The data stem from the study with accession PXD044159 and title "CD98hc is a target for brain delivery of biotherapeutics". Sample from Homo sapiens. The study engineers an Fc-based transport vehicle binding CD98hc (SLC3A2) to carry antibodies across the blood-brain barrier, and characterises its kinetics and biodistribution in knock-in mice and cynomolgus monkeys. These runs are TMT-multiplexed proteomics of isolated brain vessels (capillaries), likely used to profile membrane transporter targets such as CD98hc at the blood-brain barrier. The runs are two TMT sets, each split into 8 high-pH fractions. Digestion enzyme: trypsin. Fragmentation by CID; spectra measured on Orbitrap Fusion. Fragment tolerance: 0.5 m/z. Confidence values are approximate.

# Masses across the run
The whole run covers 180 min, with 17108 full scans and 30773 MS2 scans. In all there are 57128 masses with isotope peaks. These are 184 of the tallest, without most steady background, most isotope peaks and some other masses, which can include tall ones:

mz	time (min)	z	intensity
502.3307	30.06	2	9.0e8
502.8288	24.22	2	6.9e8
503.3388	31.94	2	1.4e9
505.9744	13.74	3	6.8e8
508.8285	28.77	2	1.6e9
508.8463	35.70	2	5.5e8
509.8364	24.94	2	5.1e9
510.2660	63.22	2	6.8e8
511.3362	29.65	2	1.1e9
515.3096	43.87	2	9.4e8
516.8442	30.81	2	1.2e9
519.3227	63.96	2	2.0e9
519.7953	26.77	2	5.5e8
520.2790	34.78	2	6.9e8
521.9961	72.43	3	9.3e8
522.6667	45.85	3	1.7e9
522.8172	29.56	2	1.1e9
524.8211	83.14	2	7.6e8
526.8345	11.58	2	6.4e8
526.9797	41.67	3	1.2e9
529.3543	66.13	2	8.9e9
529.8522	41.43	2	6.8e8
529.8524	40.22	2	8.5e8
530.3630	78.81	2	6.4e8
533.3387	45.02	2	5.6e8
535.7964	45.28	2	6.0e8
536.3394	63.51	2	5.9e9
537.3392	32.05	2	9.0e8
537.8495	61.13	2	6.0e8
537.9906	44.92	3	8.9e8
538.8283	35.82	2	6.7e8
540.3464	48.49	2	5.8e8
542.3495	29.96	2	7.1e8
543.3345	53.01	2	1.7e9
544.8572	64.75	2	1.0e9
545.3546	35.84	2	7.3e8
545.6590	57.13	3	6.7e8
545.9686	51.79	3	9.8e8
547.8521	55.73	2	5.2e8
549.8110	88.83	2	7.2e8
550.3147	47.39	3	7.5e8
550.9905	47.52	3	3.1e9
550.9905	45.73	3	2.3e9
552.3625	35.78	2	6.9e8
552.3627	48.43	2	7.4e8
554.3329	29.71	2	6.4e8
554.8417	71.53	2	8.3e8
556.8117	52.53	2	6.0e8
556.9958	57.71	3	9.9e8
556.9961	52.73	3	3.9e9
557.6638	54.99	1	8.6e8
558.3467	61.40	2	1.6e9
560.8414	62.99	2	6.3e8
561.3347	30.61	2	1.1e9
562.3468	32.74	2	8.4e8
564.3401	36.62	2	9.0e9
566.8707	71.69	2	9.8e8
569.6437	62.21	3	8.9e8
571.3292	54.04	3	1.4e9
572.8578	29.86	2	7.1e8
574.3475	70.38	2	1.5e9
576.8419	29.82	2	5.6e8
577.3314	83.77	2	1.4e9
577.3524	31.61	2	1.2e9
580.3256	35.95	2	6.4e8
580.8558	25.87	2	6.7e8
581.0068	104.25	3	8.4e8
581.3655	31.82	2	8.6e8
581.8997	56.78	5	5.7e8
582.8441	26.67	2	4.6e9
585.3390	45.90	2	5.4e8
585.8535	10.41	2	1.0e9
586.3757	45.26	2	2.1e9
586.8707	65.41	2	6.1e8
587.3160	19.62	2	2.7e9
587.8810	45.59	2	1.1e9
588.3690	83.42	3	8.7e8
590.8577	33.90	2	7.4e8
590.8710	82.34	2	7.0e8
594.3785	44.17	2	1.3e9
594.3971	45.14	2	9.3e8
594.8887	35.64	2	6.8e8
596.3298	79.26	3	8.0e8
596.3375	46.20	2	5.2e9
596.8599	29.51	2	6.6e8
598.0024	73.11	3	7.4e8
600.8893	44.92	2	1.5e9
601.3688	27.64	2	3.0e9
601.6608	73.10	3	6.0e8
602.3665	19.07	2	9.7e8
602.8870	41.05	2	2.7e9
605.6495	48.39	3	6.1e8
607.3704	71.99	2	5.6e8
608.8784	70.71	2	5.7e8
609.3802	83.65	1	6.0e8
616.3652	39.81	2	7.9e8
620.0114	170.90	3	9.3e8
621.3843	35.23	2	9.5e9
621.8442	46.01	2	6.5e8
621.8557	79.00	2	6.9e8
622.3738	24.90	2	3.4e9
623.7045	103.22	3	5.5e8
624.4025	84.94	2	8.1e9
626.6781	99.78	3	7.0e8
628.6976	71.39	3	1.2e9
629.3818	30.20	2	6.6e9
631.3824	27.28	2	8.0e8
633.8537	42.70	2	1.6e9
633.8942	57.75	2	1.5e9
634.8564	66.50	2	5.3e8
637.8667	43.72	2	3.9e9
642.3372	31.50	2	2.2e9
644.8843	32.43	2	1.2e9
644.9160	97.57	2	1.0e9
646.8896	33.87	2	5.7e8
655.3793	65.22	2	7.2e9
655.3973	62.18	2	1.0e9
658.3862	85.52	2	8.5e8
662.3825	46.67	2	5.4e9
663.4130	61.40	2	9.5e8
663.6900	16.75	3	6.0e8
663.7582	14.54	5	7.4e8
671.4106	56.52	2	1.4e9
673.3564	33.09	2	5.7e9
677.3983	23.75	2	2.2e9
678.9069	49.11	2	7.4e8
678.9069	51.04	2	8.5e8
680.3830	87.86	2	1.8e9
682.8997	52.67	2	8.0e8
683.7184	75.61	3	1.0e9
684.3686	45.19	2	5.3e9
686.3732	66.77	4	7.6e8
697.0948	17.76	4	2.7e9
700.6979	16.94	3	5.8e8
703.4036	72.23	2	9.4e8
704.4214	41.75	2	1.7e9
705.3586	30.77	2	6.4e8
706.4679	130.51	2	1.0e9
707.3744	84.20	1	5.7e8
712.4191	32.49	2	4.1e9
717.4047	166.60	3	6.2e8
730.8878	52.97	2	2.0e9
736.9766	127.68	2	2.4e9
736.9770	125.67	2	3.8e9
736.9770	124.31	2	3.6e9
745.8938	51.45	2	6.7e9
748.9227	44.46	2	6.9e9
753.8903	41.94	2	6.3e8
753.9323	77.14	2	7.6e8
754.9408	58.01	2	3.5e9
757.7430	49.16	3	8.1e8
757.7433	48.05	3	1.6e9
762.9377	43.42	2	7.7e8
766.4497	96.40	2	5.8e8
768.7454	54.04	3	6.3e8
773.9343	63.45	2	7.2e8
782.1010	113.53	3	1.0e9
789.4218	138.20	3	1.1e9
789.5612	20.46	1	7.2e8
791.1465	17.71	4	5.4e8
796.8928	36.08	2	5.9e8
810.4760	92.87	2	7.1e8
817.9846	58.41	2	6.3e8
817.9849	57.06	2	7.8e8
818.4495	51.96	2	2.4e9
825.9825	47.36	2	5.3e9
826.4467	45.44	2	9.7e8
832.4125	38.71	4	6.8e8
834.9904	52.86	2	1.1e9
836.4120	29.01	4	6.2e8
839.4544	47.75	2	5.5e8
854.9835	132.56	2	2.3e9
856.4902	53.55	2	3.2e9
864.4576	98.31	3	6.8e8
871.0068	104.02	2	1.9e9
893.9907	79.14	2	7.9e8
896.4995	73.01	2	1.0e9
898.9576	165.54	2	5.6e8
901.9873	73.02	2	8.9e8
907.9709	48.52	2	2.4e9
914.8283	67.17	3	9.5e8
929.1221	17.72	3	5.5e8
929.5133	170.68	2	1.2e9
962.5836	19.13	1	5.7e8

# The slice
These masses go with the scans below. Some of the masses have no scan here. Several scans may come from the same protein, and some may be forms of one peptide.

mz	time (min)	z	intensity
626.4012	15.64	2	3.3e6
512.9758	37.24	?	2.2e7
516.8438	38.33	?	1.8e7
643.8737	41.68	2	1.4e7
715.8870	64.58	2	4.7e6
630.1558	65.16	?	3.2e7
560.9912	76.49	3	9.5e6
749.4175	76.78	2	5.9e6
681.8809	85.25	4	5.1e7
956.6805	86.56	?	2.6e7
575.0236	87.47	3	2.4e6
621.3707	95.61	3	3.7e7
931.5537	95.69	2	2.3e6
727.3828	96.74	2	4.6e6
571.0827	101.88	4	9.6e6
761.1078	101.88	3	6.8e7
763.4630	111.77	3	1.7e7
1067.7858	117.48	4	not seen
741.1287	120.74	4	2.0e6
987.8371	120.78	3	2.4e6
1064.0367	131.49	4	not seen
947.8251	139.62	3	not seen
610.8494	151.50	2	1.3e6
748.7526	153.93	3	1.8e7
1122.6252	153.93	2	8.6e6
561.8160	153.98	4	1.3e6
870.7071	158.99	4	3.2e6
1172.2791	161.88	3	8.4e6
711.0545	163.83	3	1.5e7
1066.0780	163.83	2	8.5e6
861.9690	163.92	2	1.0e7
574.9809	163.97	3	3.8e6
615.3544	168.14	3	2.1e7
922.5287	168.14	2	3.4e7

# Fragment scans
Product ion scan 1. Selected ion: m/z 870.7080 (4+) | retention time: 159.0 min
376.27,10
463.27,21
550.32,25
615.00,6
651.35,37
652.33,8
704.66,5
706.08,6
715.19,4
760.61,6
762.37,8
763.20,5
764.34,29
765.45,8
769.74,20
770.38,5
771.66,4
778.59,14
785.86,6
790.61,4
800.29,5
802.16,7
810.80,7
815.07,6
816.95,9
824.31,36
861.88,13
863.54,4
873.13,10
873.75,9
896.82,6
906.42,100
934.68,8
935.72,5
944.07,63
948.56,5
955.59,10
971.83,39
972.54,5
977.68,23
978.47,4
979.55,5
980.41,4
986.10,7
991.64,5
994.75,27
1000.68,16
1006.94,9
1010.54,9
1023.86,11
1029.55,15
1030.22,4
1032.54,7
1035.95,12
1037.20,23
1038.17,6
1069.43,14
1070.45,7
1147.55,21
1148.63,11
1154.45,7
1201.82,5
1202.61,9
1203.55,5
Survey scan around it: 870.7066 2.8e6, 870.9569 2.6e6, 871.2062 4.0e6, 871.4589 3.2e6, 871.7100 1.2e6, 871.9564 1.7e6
Interpreted peaks:
- y1, 376.27
- y2, 463.27
- y3, 550.32
- y4, 651.35
- y4 M+1, 652.33
- y5, 764.34
- y5 M+1, 765.45
- b17^3, 769.74
- y17^3, 778.59
- y11^2, 785.86
- y18^3, 816.95
- b18^3, 824.31
- y6, 863.54
- b19^3, 873.13
- b20^3, 906.42
- b14^2, 955.59
- b22^3, 977.68
- y7, 1010.54
- b7, 1032.54
- b15^2, 1037.20
- y15^2, 1069.43
- b8, 1147.55
- b8 M+1, 1148.63
Candidate: [+229.1629]-NGILYLEDPVNHEWYPHYFVLTSSK[+229.1629] - very strong, 99%

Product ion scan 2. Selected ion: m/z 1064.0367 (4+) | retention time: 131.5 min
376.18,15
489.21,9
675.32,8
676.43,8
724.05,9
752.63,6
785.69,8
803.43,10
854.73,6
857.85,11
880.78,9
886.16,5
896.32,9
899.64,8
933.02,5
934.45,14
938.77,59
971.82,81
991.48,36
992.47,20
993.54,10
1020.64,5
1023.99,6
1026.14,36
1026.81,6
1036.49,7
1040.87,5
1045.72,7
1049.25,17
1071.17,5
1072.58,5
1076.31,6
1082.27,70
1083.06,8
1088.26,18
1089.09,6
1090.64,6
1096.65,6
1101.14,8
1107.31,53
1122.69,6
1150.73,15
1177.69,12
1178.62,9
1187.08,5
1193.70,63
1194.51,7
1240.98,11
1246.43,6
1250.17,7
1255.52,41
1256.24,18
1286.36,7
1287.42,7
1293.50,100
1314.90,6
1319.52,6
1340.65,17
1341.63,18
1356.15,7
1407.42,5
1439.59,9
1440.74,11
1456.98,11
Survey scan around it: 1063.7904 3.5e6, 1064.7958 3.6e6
Interpreted peaks:
- y1, 376.18
- y2, 489.21
- y3, 675.32
- b19^3, 785.69
- y4, 803.43
- b21^3, 857.85
- y5, 934.45
- b24^3, 938.77
- b25^3, 971.82
- y6, 991.48
- y6 M+1, 992.47
- b26^3, 1026.14
- y7-H2O, 1072.58
- b28^3, 1088.26
- y7, 1090.64
- b29^3, 1107.31
- y8, 1177.69
- y8 M+1, 1178.62
- b31^3, 1193.70
- b32^3, 1255.52
- b33^3, 1293.50
- y9, 1340.65
- y10, 1439.59
- b25^2, 1456.98
Candidate: [+229.1629]-AAVYQPQPHPQ[+0.9840]PPPYGHC[+57.0215]VTDSGVVYSVGMQWLK[+229.1629] - very weak, 20% or [+229.1629]-AAVYQ[+0.9840]PQPHPQPPPYGHC[+57.0215]VTDSGVVYSVGMQWLK[+229.1629] - very weak, 20% or [+229.1629]-AAVYQPQ[+0.9840]PHPQPPPYGHC[+57.0215]VTDSGVVYSVGMQWLK[+229.1629] - very weak, 20% or [+229.1629]-AAVYQPQPHPQPPPYGHC[+57.0215]VTDSGVVYSVGMQWLK[+229.1629] at M+1 - very weak, 15%

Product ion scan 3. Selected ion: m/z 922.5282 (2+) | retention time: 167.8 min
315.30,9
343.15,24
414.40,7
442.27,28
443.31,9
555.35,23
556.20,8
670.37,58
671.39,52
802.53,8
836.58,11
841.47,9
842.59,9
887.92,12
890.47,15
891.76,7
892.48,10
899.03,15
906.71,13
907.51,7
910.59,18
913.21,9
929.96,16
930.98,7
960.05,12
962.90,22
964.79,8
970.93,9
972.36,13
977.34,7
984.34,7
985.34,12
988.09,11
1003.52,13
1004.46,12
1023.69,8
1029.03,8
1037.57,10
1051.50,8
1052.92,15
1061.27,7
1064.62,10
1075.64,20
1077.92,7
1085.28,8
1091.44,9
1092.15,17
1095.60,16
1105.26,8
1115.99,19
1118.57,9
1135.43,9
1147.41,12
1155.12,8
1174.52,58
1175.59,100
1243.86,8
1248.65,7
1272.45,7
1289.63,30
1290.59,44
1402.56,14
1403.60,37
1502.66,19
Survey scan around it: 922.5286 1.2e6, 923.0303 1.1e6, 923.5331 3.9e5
Interpreted peaks:
- a1, 315.30
- b1, 343.15
- a2, 414.40
- b2, 442.27
- b2 M+1, 443.31
- b3, 555.35
- b3 M+1, 556.20
- b4, 670.37
- b6, 841.47
- y8, 1003.52
- b8, 1051.50
- y10, 1174.52
- b10-NH3, 1248.65
- y11-NH3, 1272.45
- y11, 1289.63
- y12, 1402.56
Candidate: [+229.1629]-LVIN[+0.9840]GNPITIFQER - very strong, 98%

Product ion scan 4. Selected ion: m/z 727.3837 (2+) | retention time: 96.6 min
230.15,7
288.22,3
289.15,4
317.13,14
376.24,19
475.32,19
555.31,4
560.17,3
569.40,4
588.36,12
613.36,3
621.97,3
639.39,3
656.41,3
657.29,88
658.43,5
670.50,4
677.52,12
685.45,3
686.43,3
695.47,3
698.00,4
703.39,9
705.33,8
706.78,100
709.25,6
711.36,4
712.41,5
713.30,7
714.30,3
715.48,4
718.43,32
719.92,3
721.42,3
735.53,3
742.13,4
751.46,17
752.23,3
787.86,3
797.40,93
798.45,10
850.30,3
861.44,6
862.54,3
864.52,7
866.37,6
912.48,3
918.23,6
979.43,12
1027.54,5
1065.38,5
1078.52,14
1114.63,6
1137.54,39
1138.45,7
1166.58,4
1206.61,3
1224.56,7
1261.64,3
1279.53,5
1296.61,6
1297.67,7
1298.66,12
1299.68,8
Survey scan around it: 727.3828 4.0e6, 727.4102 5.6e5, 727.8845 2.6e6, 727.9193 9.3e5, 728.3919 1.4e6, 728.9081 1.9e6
Interpreted peaks:
- y2, 288.22
- a1, 289.15
- b1, 317.13
- y10^2, 569.40
- b4-H2O, 639.39
- b4, 657.29
- b4 M+1, 658.43
- p-H2O^2, 718.43
- y7, 797.40
- y7 M+1, 798.45
- b6, 861.44
- b6 M+1, 862.54
- y8, 912.48
- b8, 1065.38
- y10, 1137.54
- y10 M+1, 1138.45
- b9, 1166.58
- b10-H2O, 1261.64
- b10, 1279.53
Candidate: [+229.1629]-SPQDGFGFTLR - very strong, 99%

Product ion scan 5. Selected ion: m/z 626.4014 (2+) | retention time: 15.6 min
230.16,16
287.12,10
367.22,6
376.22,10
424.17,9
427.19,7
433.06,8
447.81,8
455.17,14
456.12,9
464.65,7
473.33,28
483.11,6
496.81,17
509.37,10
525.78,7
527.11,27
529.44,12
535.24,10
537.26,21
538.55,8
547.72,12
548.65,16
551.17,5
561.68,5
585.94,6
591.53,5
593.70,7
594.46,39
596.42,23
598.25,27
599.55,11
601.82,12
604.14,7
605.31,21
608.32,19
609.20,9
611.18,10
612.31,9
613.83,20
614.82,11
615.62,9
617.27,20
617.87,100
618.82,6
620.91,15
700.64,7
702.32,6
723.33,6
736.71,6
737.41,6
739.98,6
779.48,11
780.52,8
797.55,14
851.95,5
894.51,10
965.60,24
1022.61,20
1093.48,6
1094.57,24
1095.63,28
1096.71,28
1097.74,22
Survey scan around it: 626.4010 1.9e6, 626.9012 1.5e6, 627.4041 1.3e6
Interpreted peaks:
- b1, 287.12
- b2-NH3, 367.22
- y1, 376.22
- a3, 427.19
- b3, 455.17
- y2, 473.33
- b5-H2O, 605.31
- p-H2O^2, 617.87
- y4, 700.64
- b6, 779.48
- y5, 797.55
- y7, 965.60
Candidate: [+229.1629]-GPAPARPK[+229.1629] - weak, 60%

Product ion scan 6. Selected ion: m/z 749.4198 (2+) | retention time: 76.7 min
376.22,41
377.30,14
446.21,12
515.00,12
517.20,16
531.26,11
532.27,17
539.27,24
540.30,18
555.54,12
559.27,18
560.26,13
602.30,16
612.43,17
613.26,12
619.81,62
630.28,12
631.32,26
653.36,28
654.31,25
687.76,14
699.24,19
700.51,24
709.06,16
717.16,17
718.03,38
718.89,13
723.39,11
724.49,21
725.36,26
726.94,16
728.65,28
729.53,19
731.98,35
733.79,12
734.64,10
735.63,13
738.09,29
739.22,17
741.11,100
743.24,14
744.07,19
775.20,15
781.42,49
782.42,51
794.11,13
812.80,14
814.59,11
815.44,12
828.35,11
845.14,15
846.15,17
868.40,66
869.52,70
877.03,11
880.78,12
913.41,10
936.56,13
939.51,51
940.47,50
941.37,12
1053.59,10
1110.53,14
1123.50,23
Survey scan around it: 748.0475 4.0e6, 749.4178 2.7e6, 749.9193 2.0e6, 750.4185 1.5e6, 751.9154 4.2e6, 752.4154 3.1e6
Interpreted peaks:
- y1, 376.22
- y1 M+1, 377.30
- b5, 446.21
- y2, 539.27
- b6, 559.27
- b7-H2O, 612.43
- y11^2, 619.81
- b7, 630.28
- y3, 653.36
- y4, 724.49
- y5, 781.42
- y6, 868.40
- y7, 939.51
Candidate: IFGAGLASGANYK[+229.1629] - very strong, 99%

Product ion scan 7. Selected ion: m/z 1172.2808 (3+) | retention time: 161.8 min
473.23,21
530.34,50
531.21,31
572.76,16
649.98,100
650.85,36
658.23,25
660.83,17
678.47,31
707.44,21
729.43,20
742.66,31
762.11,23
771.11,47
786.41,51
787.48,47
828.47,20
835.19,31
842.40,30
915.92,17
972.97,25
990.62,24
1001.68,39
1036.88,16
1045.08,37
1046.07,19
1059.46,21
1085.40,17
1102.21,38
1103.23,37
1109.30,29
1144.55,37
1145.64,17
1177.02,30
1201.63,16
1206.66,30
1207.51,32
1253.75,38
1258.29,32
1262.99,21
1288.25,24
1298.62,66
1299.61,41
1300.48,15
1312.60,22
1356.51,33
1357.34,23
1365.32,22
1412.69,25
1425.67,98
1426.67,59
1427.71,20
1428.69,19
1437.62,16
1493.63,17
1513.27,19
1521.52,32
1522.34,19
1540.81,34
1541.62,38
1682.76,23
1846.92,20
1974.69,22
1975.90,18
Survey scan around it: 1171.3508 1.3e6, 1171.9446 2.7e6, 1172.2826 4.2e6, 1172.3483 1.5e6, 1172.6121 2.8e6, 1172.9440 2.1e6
Interpreted peaks:
- y2, 473.23
- y3, 530.34
- y10^2, 572.76
- y12^2, 649.98
- y4, 658.23
- y13^2, 678.47
- y5, 729.43
- y15^2, 742.66
- y16^2, 771.11
- y6, 786.41
- b5, 828.47
- y17^2, 835.19
- y19^2, 972.97
- y8, 990.62
- y20^2, 1001.68
- y21^2, 1045.08
- b7-NH3, 1085.40
- y10, 1144.55
- y10 M+1, 1145.64
- b21-H2O^2 or b21-NH3^2, 1177.02
- y11, 1201.63
- y24^2, 1206.66
- b23-H2O^2, 1253.75
- y12, 1298.62
- y12 M+1, 1299.61
- b9, 1312.60
- y14, 1412.69
- b10, 1425.67
- b10 M+1, 1426.67
- b29^2 or y29^2, 1521.52
- y16, 1540.81
- y16 M+1, 1541.62
- b13, 1682.76
Candidate: [+229.1629]-ELEQVC[+57.0215]NPIISGLYQGAGGPGPGGFGAQGPK[+229.1629] at M+1 - strong, 85%

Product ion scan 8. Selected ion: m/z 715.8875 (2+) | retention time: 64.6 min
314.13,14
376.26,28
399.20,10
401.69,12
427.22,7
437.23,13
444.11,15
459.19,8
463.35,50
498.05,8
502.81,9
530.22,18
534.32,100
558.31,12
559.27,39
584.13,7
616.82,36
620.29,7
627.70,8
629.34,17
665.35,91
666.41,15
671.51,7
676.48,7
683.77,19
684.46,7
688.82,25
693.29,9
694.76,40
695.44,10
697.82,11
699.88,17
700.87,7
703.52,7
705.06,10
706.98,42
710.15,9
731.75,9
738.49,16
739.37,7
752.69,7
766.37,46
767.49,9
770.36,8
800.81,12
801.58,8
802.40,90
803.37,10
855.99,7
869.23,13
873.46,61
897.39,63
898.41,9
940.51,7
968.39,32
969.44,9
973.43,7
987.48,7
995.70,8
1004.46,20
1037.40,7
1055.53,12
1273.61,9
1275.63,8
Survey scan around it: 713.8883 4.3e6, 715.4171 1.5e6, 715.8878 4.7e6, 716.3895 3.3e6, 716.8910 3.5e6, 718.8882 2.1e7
Interpreted peaks:
- b3, 314.13
- y1, 376.26
- a4, 399.20
- y5^2, 401.69
- b4, 427.22
- y6^2, 437.23
- y2, 463.35
- y7^2, 502.81
- y3, 534.32
- b5, 558.31
- y8^2, 559.27
- y9^2, 616.82
- b6, 629.34
- y4, 665.35
- y4 M+1, 666.41
- p-H2O^2, 706.98
- b7, 766.37
- b7 M+1, 767.49
- y5, 802.40
- y5 M+1, 803.37
- y6, 873.46
- b8, 897.39
- b8 M+1, 898.41
- a9, 940.51
- b9, 968.39
- b9 M+1, 969.44
- y7-NH3, 987.48
- y7, 1004.46
- b10-H2O, 1037.40
- b10, 1055.53
Candidate: VVDLMAHMASK[+229.1629] - very strong, 99%

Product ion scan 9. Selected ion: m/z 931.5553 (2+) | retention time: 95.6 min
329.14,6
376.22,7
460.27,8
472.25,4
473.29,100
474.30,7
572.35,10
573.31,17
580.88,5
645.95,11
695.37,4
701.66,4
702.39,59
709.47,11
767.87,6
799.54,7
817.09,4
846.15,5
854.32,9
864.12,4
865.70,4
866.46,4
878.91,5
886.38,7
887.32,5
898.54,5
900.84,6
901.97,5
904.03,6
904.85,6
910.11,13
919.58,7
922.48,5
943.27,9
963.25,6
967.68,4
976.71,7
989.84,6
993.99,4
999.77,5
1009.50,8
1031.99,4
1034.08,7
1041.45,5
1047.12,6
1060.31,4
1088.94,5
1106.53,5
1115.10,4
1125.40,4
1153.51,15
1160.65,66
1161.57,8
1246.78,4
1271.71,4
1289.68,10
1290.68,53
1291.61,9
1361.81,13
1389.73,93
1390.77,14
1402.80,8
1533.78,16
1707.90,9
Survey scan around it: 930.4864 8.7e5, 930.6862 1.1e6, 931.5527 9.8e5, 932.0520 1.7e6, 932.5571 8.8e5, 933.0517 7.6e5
Interpreted peaks:
- b1, 329.14
- y1, 376.22
- b2, 460.27
- y2, 473.29
- y2 M+1, 474.30
- y3, 572.35
- b3, 573.31
- y9^2, 580.88
- b11^2, 695.37
- b4, 702.39
- y4, 709.47
- b5, 799.54
- b6, 886.38
- b6 M+1, 887.32
- y6, 919.58
- p-H2O^2, 922.48
- y7, 976.71
- b9, 1153.51
- y9, 1160.65
- y9 M+1, 1161.57
- y10-H2O, 1271.71
- y10, 1289.68
- b10, 1290.68
- b10 M+1, 1291.61
- a11, 1361.81
- b11, 1389.73
- b11 M+1, 1390.77
- y11, 1402.80
- y12, 1533.78
Candidate: [+229.1629]-VMIEPSGPIHVPK[+229.1629] - very strong, 99%

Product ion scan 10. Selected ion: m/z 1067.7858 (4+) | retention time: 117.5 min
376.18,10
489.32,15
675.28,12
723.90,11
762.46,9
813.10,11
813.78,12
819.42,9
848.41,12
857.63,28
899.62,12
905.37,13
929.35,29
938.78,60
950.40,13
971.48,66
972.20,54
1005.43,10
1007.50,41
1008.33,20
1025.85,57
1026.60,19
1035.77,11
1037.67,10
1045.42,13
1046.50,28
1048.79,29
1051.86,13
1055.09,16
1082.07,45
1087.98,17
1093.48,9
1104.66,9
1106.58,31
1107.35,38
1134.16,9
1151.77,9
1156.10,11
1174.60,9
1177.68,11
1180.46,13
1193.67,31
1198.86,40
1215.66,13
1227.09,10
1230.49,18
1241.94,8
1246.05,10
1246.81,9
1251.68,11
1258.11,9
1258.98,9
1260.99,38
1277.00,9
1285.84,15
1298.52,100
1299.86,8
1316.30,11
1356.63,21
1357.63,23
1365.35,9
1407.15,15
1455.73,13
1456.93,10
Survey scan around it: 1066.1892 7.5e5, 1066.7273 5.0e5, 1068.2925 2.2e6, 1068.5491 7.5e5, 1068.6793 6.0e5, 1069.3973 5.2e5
Interpreted peaks:
- y1, 376.18
- y2, 489.32
- y3, 675.28
- b11^2, 723.90
- b5, 762.46
- b24^3, 938.78
- y5, 950.40
- b25^3, 971.48
- y6, 1007.50
- y6 M+1, 1008.33
- b26^3, 1025.85
- b27^3, 1055.09
- y17^2 or b28^3, 1087.98
- y7, 1106.58
- y18^2 or b30^3, 1156.10
- b19^2, 1177.68
- y8, 1193.67
- b31^3, 1198.86
- b21^2, 1285.84
- b33^3, 1298.52
- y32^3, 1299.86
- y9, 1356.63
- b23^2, 1357.63
- b24^2, 1407.15
- y10, 1455.73
Candidate: [+229.1629]-AAVYQPQPHPQPPPYGHC[+57.0215]VTDSGVVYSVGM[+15.9949]QWLK[+229.1629] - strong, 90%

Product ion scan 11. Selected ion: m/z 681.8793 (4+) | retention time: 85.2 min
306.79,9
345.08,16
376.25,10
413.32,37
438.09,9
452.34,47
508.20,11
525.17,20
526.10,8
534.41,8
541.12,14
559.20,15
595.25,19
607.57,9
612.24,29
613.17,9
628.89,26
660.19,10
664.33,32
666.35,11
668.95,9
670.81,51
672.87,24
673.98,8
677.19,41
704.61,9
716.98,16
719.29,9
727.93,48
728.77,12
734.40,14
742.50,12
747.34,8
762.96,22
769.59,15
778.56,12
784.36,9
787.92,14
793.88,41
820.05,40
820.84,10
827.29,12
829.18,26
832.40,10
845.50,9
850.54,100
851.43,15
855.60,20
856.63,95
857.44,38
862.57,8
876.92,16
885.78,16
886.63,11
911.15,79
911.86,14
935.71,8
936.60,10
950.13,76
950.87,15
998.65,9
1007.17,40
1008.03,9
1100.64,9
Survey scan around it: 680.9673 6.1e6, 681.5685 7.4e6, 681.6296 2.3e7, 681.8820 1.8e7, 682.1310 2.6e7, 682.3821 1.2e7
Interpreted peaks:
- y5^2, 306.79
- b1, 345.08
- y7^2, 413.32
- b6^2, 452.34
- y4-NH3, 508.20
- y4, 525.17
- y4 M+1, 526.10
- y9^2, 534.41
- b3, 559.20
- y5-NH3, 595.25
- y5, 612.24
- y5 M+1, 613.17
- b10^2, 628.89
- b4, 660.19
- p-H2O^4, 677.19
- b12^2, 727.93
- y13^2, 734.40
- b5, 747.34
- y14^2, 762.96
- b13^2, 778.56
- y22^3, 793.88
- b14-H2O^2, 820.05
- b14^2, 829.18
- b22^3, 850.54
- y16^2, 862.57
- b15^2, 885.78
- y17^2, 911.15
- b16^2, 950.13
- b17^2, 1007.17
Candidate: [+229.1629]-DTLTSRPAQGVVTTLENVSPPRR at M+1 - strong, 90%

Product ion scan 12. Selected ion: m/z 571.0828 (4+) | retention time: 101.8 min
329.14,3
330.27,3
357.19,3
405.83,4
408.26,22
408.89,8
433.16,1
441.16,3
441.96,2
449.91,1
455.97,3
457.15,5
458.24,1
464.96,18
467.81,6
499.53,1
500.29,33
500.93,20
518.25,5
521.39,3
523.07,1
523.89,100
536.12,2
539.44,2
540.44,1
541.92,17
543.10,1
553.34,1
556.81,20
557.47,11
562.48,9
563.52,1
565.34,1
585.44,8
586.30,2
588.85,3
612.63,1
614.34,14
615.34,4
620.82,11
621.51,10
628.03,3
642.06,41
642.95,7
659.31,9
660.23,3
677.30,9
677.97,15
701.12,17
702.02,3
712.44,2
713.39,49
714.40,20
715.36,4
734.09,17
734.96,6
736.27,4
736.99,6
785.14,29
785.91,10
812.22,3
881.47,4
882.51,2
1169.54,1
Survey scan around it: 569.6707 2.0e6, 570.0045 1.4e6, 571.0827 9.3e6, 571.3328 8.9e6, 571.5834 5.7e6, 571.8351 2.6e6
Interpreted peaks:
- y4^2, 330.27
- y5^2 or y9-H2O^3, 408.26
- y6^2, 464.96
- y10^3, 467.81
- y7^2, 500.29
- b8^2, 521.39
- y12^3, 523.89
- y8^2 or y13^3, 556.81
- y3, 562.48
- y3 M+1, 563.52
- b9^2, 585.44
- b4, 614.34
- b4 M+1, 615.34
- y9^2, 620.82
- b10^2, 642.06
- y4, 659.31
- y4 M+1, 660.23
- b11^2, 677.30
- y10^2, 701.12
- b5, 713.39
- b5 M+1, 714.40
- b12^2, 734.09
- y11^2, 736.27
- y12^2, 785.14
- b13^2, 812.22
- b7, 881.47
- b7 M+1, 882.51
- b9, 1169.54
Candidate: [+229.1629]-GVLDVPAC[+57.0215]QIAIRPEGK[+229.1629] - very strong, 99%

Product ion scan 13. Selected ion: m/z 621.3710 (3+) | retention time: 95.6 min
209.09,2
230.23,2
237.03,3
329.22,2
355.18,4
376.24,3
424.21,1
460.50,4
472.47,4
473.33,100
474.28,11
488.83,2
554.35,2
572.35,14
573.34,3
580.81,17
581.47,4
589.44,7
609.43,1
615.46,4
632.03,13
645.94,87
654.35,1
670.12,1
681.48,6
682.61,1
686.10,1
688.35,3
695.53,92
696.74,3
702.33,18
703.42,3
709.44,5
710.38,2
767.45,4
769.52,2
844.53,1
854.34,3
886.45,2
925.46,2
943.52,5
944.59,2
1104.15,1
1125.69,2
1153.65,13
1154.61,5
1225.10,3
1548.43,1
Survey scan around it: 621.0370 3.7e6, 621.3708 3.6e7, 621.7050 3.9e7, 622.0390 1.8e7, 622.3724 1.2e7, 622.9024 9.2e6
Same neutral mass as scan 9, in a different charge state and at about the same time. Recurring here: that scan's b6, b9, b11^2, y1, y2, y3, y4 and y9^2.
Interpreted peaks:
- b1, 329.22
- y1, 376.24
- y6^2, 460.50
- b7^2, 472.47
- y2, 473.33
- y2 M+1, 474.28
- y3, 572.35
- y9^2, 580.81
- p-H2O^3, 615.46
- b11^2, 695.53
- b4, 702.33
- b4 M+1, 703.42
- y4, 709.44
- y4 M+1, 710.38
- y12^2, 767.45
- b6, 886.45
- b7-H2O, 925.46
- b7, 943.52
- b7 M+1, 944.59
- b9, 1153.65
- b9 M+1, 1154.61
Candidate: [+229.1629]-VMIEPSGPIHVPK[+229.1629] - very strong, 99%

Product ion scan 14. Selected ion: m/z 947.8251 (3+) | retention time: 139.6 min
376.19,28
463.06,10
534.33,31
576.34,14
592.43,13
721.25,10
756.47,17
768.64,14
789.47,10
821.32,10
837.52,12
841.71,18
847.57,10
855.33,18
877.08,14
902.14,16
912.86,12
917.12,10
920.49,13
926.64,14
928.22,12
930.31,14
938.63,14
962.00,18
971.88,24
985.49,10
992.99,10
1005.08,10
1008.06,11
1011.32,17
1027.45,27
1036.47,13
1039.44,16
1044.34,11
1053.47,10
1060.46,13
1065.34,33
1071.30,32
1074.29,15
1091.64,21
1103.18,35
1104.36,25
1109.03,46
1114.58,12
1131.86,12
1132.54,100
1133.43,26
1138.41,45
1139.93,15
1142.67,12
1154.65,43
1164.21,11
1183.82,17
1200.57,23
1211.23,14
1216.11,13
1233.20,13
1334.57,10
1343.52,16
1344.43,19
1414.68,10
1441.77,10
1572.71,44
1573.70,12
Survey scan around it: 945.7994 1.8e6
Interpreted peaks:
- y1, 376.19
- y3, 534.33
- b10^2, 721.25
- y13^2, 821.32
- b12^2, 855.33
- y7, 920.49
- y16^2, 1005.08
- b7-NH3, 1036.47
- b7, 1053.47
- y9-H2O, 1114.58
- y9, 1132.54
- y9 M+1, 1133.43
- b18^2, 1154.65
- b8, 1200.57
- b10, 1441.77
- b11, 1572.71
- b11 M+1, 1573.70
Candidate: [+229.1629]-LFSQQGYFLQMHPDGTIDGTK[+229.1629] - very strong, 99%

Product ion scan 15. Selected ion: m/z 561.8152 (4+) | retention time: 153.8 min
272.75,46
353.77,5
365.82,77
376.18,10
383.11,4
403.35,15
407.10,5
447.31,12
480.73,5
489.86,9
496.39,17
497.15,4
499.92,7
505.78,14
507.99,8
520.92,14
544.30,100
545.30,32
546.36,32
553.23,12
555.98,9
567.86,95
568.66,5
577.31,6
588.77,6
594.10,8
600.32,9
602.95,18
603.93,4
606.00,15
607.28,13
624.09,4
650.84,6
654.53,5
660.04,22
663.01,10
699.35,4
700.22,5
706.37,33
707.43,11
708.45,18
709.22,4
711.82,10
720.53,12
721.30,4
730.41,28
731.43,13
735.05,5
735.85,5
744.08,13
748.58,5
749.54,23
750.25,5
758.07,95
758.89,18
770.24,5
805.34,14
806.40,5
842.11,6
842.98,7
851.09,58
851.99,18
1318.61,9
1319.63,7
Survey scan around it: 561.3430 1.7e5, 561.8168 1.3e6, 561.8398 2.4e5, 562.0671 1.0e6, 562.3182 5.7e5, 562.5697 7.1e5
Interpreted peaks:
- y3^2, 272.75
- y4^2, 365.82
- y1, 376.18
- b5^2, 403.35
- y2, 447.31
- y7^2, 520.92
- y3, 544.30
- y3 M+1, 545.30
- b8^2, 546.36
- y8^2, 577.31
- b9^2, 602.95
- y9^2, 606.00
- b3, 607.28
- b10-H2O^2, 650.84
- b10^2, 660.04
- y10^2, 663.01
- b11-H2O^2, 699.35
- b4, 706.37
- b4 M+1, 707.43
- b11^2, 708.45
- y11-NH3^2 or y11-H2O^2, 711.82
- y11^2, 720.53
- y4, 730.41
- y4 M+1, 731.43
- b12^2, 758.07
- b5, 805.34
- b5 M+1, 806.40
- b13-H2O^2, 842.11
- b13^2, 851.09
- b10, 1318.61
- b10 M+1, 1319.63
Candidate: [+229.1629]-TEFVVDNGLNPVWPAK[+229.1629] - very strong, 99%

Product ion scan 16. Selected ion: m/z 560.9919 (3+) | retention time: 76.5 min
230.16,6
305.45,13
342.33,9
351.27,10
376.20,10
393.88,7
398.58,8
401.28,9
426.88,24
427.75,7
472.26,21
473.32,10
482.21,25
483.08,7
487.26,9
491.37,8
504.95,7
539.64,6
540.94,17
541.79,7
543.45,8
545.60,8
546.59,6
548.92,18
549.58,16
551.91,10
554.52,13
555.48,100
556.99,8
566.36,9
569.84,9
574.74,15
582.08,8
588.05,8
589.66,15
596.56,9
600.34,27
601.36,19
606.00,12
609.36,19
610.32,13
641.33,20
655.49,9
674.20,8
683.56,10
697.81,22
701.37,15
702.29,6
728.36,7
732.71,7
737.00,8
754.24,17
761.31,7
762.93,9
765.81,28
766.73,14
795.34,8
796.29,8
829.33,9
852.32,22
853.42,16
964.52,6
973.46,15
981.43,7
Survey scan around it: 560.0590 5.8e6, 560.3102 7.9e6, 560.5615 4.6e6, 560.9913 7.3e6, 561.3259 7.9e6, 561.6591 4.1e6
Interpreted peaks:
- y3, 401.28
- y8^2, 426.88
- y4, 472.26
- b3, 487.26
- b4, 600.34
- y5, 609.36
- y12^2 or b11^2, 641.33
- b12^2, 697.81
- b5, 701.37
- b5 M+1, 702.29
- y7, 795.34
- y8, 852.32
Candidate: [+229.1629]-LGSLTQGGEHAILR - very strong, 99%

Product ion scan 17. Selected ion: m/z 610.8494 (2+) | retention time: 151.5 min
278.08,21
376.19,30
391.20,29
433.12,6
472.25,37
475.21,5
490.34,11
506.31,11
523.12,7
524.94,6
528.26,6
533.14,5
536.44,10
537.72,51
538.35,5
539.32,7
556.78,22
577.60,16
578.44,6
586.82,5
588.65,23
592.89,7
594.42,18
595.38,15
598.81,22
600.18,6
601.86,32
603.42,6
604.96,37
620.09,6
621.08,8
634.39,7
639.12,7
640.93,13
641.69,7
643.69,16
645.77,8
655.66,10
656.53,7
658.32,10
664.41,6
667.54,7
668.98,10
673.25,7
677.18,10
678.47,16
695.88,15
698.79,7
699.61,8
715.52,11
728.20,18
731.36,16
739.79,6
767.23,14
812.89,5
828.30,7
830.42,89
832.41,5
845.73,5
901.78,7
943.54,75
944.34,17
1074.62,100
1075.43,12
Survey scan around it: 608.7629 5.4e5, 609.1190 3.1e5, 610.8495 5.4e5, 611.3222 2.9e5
Interpreted peaks:
- y2, 278.08
- y3, 391.20
- y4, 490.34
- b2, 506.31
- p-H2O^2, 601.86
- y6, 658.32
- b5, 731.36
- b6, 830.42
- b7, 943.54
- b8, 1074.62
- b8 M+1, 1075.43
Candidate: [+229.1629]-YLGPAVLMQ - very strong, 99%

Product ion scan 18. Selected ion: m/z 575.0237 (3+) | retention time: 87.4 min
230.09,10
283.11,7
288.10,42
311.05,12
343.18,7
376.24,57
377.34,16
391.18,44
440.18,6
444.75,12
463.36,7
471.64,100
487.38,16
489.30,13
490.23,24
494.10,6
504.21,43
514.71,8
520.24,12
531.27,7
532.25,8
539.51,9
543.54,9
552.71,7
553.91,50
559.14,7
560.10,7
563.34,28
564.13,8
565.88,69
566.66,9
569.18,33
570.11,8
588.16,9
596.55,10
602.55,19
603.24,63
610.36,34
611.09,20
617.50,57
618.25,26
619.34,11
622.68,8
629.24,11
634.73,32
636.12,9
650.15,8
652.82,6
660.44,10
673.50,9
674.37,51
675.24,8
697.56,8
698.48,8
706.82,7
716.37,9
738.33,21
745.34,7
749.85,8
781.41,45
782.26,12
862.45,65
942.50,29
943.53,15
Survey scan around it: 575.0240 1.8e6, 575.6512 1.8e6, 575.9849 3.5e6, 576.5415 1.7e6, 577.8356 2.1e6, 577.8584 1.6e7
Interpreted peaks:
- a2, 283.11
- b2, 311.05
- y1, 376.24
- y1 M+1, 377.34
- b4^2, 391.18
- b5^2, 440.18
- y6^2 or y8^3, 471.64
- y2 or b6^2, 504.21
- b7^2, 553.91
- p-H2O^3, 569.18
- b8^2, 610.36
- y3, 617.50
- b9^2, 674.37
- y8^2, 706.82
- y4, 716.37
- b4, 781.41
- b4 M+1, 782.26
- y6, 942.50
- y6 M+1, 943.53
Candidate: YFLK[+229.1629]PEVLQK[+229.1629] - very strong, 99%

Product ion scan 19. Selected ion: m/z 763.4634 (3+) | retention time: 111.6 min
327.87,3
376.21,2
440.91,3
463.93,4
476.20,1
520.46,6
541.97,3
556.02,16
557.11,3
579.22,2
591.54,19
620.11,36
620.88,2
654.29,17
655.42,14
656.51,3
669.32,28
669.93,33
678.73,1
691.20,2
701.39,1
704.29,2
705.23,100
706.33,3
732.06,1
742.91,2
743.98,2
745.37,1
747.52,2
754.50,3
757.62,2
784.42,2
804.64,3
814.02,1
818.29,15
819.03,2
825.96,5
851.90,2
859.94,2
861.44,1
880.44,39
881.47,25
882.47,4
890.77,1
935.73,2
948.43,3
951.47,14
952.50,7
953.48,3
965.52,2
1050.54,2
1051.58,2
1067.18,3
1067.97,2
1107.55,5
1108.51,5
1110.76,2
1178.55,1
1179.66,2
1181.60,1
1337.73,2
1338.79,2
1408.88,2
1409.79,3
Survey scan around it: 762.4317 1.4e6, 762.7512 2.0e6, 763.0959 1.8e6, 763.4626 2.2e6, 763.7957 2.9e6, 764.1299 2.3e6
Interpreted peaks:
- y6^2, 327.87
- y8^2, 440.91
- b4^2, 463.93
- b5^2, 520.46
- b6^2, 556.02
- b7^2, 591.54
- b8^2, 620.11
- y6, 654.29
- b9^2, 669.93
- b10^2, 705.23
- b12^2, 818.29
- y8, 880.44
- y8 M+1, 881.47
- y9, 951.47
- y9 M+1, 952.50
- y10, 1050.54
- y11, 1107.55
- y12, 1178.55
- b9, 1337.73
- b9 M+1, 1338.79
- b10, 1408.88
Candidate: [+229.1629]-K[+229.1629]LPELAAGVAPEPPLATR - very strong, 99%

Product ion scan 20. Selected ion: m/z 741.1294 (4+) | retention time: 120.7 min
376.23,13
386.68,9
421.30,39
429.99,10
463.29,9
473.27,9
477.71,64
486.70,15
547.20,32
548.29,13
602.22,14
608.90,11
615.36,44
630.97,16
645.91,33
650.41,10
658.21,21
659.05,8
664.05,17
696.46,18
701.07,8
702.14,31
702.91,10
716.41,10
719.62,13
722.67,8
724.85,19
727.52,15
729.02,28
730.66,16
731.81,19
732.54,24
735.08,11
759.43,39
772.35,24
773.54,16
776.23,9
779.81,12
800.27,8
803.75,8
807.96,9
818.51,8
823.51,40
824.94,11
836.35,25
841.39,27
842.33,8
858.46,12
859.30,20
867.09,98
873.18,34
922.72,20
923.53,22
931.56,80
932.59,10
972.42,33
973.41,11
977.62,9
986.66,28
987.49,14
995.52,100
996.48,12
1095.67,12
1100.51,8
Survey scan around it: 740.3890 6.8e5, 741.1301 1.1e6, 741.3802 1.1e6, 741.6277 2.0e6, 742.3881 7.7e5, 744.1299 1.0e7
Interpreted peaks:
- y1, 376.23
- y2-NH3, 473.27
- b3, 547.20
- b3 M+1, 548.29
- y9^2, 645.91
- y11^2, 759.43
- b5, 772.35
- b5 M+1, 773.54
- b12^2, 779.81
- y12^2, 823.51
- b13^2, 836.35
- b6-H2O, 841.39
- b6-H2O M+1, 842.33
- b6, 859.30
- y13^2, 867.09
- y14^2, 931.56
- b7, 972.42
- b7 M+1, 973.41
- y15^2, 995.52
- y17^2, 1095.67
- b8, 1100.51
Candidate: [+229.1629]-MADPQSIQESQNLSMFLANHNK[+229.1629] - very strong, 99%

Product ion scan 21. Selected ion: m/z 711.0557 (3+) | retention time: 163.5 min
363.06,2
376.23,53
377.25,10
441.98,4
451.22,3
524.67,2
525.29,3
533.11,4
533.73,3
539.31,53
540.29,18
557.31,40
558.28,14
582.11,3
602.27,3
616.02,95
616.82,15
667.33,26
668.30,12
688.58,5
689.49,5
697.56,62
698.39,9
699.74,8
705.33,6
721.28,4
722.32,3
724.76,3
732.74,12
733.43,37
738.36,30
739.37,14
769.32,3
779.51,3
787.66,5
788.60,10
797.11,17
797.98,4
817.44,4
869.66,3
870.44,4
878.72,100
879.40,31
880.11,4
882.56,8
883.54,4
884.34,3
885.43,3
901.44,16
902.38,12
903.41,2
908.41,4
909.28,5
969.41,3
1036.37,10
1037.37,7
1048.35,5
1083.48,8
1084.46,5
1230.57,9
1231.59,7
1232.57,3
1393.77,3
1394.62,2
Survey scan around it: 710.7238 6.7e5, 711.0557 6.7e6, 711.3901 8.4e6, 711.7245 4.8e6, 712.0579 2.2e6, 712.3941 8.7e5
Interpreted peaks:
- y1, 376.23
- y1 M+1, 377.25
- y5^2, 451.22
- y2, 539.31
- y2 M+1, 540.29
- b3, 557.31
- b3 M+1, 558.28
- b9^2, 616.02
- y3, 667.33
- y3 M+1, 668.30
- b10^2, 697.56
- b11^2, 732.74
- y4, 738.36
- b5, 769.32
- b12^2, 797.11
- b13^2, 878.72
- b6, 882.56
- b6 M+1, 883.54
- y5, 901.44
- y5 M+1, 902.38
- b7, 969.41
- b8, 1083.48
- b8 M+1, 1084.46
- b9, 1230.57
- b10, 1393.77
- b10 M+1, 1394.62
Candidate: [+229.1629]-DLVPDLSNFYAQYK[+229.1629] - very strong, 99%

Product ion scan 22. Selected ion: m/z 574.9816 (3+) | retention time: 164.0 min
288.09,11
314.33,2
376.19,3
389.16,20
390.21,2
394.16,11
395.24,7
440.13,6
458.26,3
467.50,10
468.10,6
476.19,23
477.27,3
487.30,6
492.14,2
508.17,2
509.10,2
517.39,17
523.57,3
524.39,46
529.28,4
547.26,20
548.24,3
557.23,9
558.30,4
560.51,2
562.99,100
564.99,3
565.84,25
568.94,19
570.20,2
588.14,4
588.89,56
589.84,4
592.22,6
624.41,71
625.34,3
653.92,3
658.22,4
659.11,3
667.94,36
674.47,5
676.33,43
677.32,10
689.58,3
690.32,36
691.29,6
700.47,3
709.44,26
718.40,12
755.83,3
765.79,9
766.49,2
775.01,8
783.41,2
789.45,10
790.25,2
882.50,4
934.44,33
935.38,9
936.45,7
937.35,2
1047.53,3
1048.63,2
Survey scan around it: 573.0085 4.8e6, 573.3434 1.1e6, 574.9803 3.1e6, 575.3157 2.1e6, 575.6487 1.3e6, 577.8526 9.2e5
Interpreted peaks:
- y2, 288.09
- y3, 389.16
- y3 M+1, 390.21
- b5^2, 394.16
- y4-H2O, 458.26
- y4, 476.19
- y4 M+1, 477.27
- y9^2, 517.39
- b7^2, 524.39
- y5-H2O, 529.28
- y5, 547.26
- y5 M+1, 548.24
- p-H2O^3, 568.94
- b8^2, 588.89
- b9^2, 624.41
- b10^2, 667.94
- y6, 676.33
- y6 M+1, 677.32
- b4, 690.32
- b4 M+1, 691.29
- b11-H2O^2, 709.44
- b11^2, 718.40
- b12-H2O^2, 765.79
- b12^2, 775.01
- y7, 789.45
- b6, 934.44
- b6 M+1, 935.38
- b7, 1047.53
- b7 M+1, 1048.63
Candidate: [+229.1629]-TMDLPFLEASTLR - very strong, 99%

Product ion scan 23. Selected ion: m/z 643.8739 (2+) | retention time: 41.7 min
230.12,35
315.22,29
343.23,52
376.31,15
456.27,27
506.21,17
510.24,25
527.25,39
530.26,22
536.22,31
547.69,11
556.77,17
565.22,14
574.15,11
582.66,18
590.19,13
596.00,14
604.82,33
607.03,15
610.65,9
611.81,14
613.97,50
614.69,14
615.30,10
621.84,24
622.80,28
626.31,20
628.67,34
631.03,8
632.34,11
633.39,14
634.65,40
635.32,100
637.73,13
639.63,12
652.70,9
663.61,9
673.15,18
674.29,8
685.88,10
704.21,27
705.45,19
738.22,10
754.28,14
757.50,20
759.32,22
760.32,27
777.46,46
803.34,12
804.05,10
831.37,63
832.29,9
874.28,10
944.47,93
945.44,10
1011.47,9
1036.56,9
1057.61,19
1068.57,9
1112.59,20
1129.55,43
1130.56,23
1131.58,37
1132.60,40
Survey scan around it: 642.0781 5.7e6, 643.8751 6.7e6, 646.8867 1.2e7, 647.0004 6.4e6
Interpreted peaks:
- a1, 315.22
- b1, 343.23
- b2, 456.27
- y4, 510.24
- b3, 527.25
- p-H2O^2, 635.32
- y6, 760.32
- b5, 777.46
- y7, 831.37
- y7 M+1, 832.29
- y8, 944.47
- y8 M+1, 945.44
- b7, 1011.47
- b8, 1112.59
Candidate: [+229.1629]-LLASYPHTR - very strong, 99%

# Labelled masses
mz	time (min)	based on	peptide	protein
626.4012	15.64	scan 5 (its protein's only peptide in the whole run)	[+229.1629]-GPAPARPK[+229.1629] (uncertain)	ARHGEF17, if the peptide is right (rests on one peptide)
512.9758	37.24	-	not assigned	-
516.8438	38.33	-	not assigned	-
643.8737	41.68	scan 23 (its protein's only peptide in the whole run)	[+229.1629]-LLASYPHTR	LFNG (rests on one peptide)
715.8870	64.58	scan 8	VVDLMAHMASK[+229.1629]	GAPDH
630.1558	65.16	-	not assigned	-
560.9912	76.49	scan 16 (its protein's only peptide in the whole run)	[+229.1629]-LGSLTQGGEHAILR	PRKCH (rests on one peptide)
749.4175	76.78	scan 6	IFGAGLASGANYK[+229.1629]	RASIP1
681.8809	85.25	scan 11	[+229.1629]-DTLTSRPAQGVVTTLENVSPPRR at M+1	FN1
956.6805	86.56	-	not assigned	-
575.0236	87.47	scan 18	YFLK[+229.1629]PEVLQK[+229.1629]	NCEH1
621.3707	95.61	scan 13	[+229.1629]-VMIEPSGPIHVPK[+229.1629]	NPNT
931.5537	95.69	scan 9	[+229.1629]-VMIEPSGPIHVPK[+229.1629]	NPNT
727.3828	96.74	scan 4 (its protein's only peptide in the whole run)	[+229.1629]-SPQDGFGFTLR	ARHGAP23 (rests on one peptide)
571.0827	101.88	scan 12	[+229.1629]-GVLDVPAC[+57.0215]QIAIRPEGK[+229.1629]	PLCG1
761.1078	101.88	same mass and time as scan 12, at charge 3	[+229.1629]-GVLDVPAC[+57.0215]QIAIRPEGK[+229.1629]	PLCG1
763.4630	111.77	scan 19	[+229.1629]-K[+229.1629]LPELAAGVAPEPPLATR	RASIP1
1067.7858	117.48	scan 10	[+229.1629]-AAVYQPQPHPQPPPYGHC[+57.0215]VTDSGVVYSVGM[+15.9949]QWLK[+229.1629]	FN1
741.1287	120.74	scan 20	[+229.1629]-MADPQSIQESQNLSMFLANHNK[+229.1629]	CYFIP1
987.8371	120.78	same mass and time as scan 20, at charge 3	[+229.1629]-MADPQSIQESQNLSMFLANHNK[+229.1629]	CYFIP1
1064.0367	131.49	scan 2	[+229.1629]-AAVYQPQPHPQ[+0.9840]PPPYGHC[+57.0215]VTDSGVVYSVGMQWLK[+229.1629] (only a guess)	FN1, if the peptide is right
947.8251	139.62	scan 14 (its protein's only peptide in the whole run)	[+229.1629]-LFSQQGYFLQMHPDGTIDGTK[+229.1629]	FGF12 (rests on one peptide)
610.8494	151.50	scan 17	[+229.1629]-YLGPAVLMQ	SDHB
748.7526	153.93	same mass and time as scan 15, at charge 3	[+229.1629]-TEFVVDNGLNPVWPAK[+229.1629]	PLCG1
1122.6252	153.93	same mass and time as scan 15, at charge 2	[+229.1629]-TEFVVDNGLNPVWPAK[+229.1629]	PLCG1
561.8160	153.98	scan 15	[+229.1629]-TEFVVDNGLNPVWPAK[+229.1629]	PLCG1
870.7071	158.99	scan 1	[+229.1629]-NGILYLEDPVNHEWYPHYFVLTSSK[+229.1629]	PLCG1
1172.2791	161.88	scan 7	[+229.1629]-ELEQVC[+57.0215]NPIISGLYQGAGGPGPGGFGAQGPK[+229.1629] at M+1	HSPA1A
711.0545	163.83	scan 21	[+229.1629]-DLVPDLSNFYAQYK[+229.1629]	SDHB
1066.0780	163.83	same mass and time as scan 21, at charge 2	[+229.1629]-DLVPDLSNFYAQYK[+229.1629]	SDHB
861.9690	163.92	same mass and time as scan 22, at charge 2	[+229.1629]-TMDLPFLEASTLR	PLCG1
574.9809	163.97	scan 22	[+229.1629]-TMDLPFLEASTLR	PLCG1
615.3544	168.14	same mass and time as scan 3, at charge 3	[+229.1629]-LVIN[+0.9840]GNPITIFQER	GAPDH
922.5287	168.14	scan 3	[+229.1629]-LVIN[+0.9840]GNPITIFQER	GAPDH

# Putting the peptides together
- Scans 1, 12, 15 and 22: 4 peptides of 1-phosphatidylinositol 4,5-bisphosphate phosphodiesterase gamma-1 (PLCG1, P19174). These scans cover residues 227-239, 492-516, 874-890 and 1128-1143 of its 1290 residues.
- Scans 3 and 8: 2 peptides of Glyceraldehyde-3-phosphate dehydrogenase (GAPDH, P04406). These scans cover residues 67-80 and 324-334 of its 335 residues.
- Scans 6 and 19: 2 peptides of Ras-interacting protein 1 (RASIP1, Q5U651). These scans cover residues 123-140 and 150-162 of its 963 residues.
- Scans 10 and 11: 2 peptides of Fibronectin (FN1, P02751). These scans cover residues 291-324 and 1888-1910 of its 2477 residues. Scan 2 may belong here too.
- Scans 17 and 21: 2 peptides of Succinate dehydrogenase [ubiquinone] iron-sulfur subunit, mitochondrial (SDHB, P21912). These scans cover residues 138-151 and 206-214 of its 280 residues.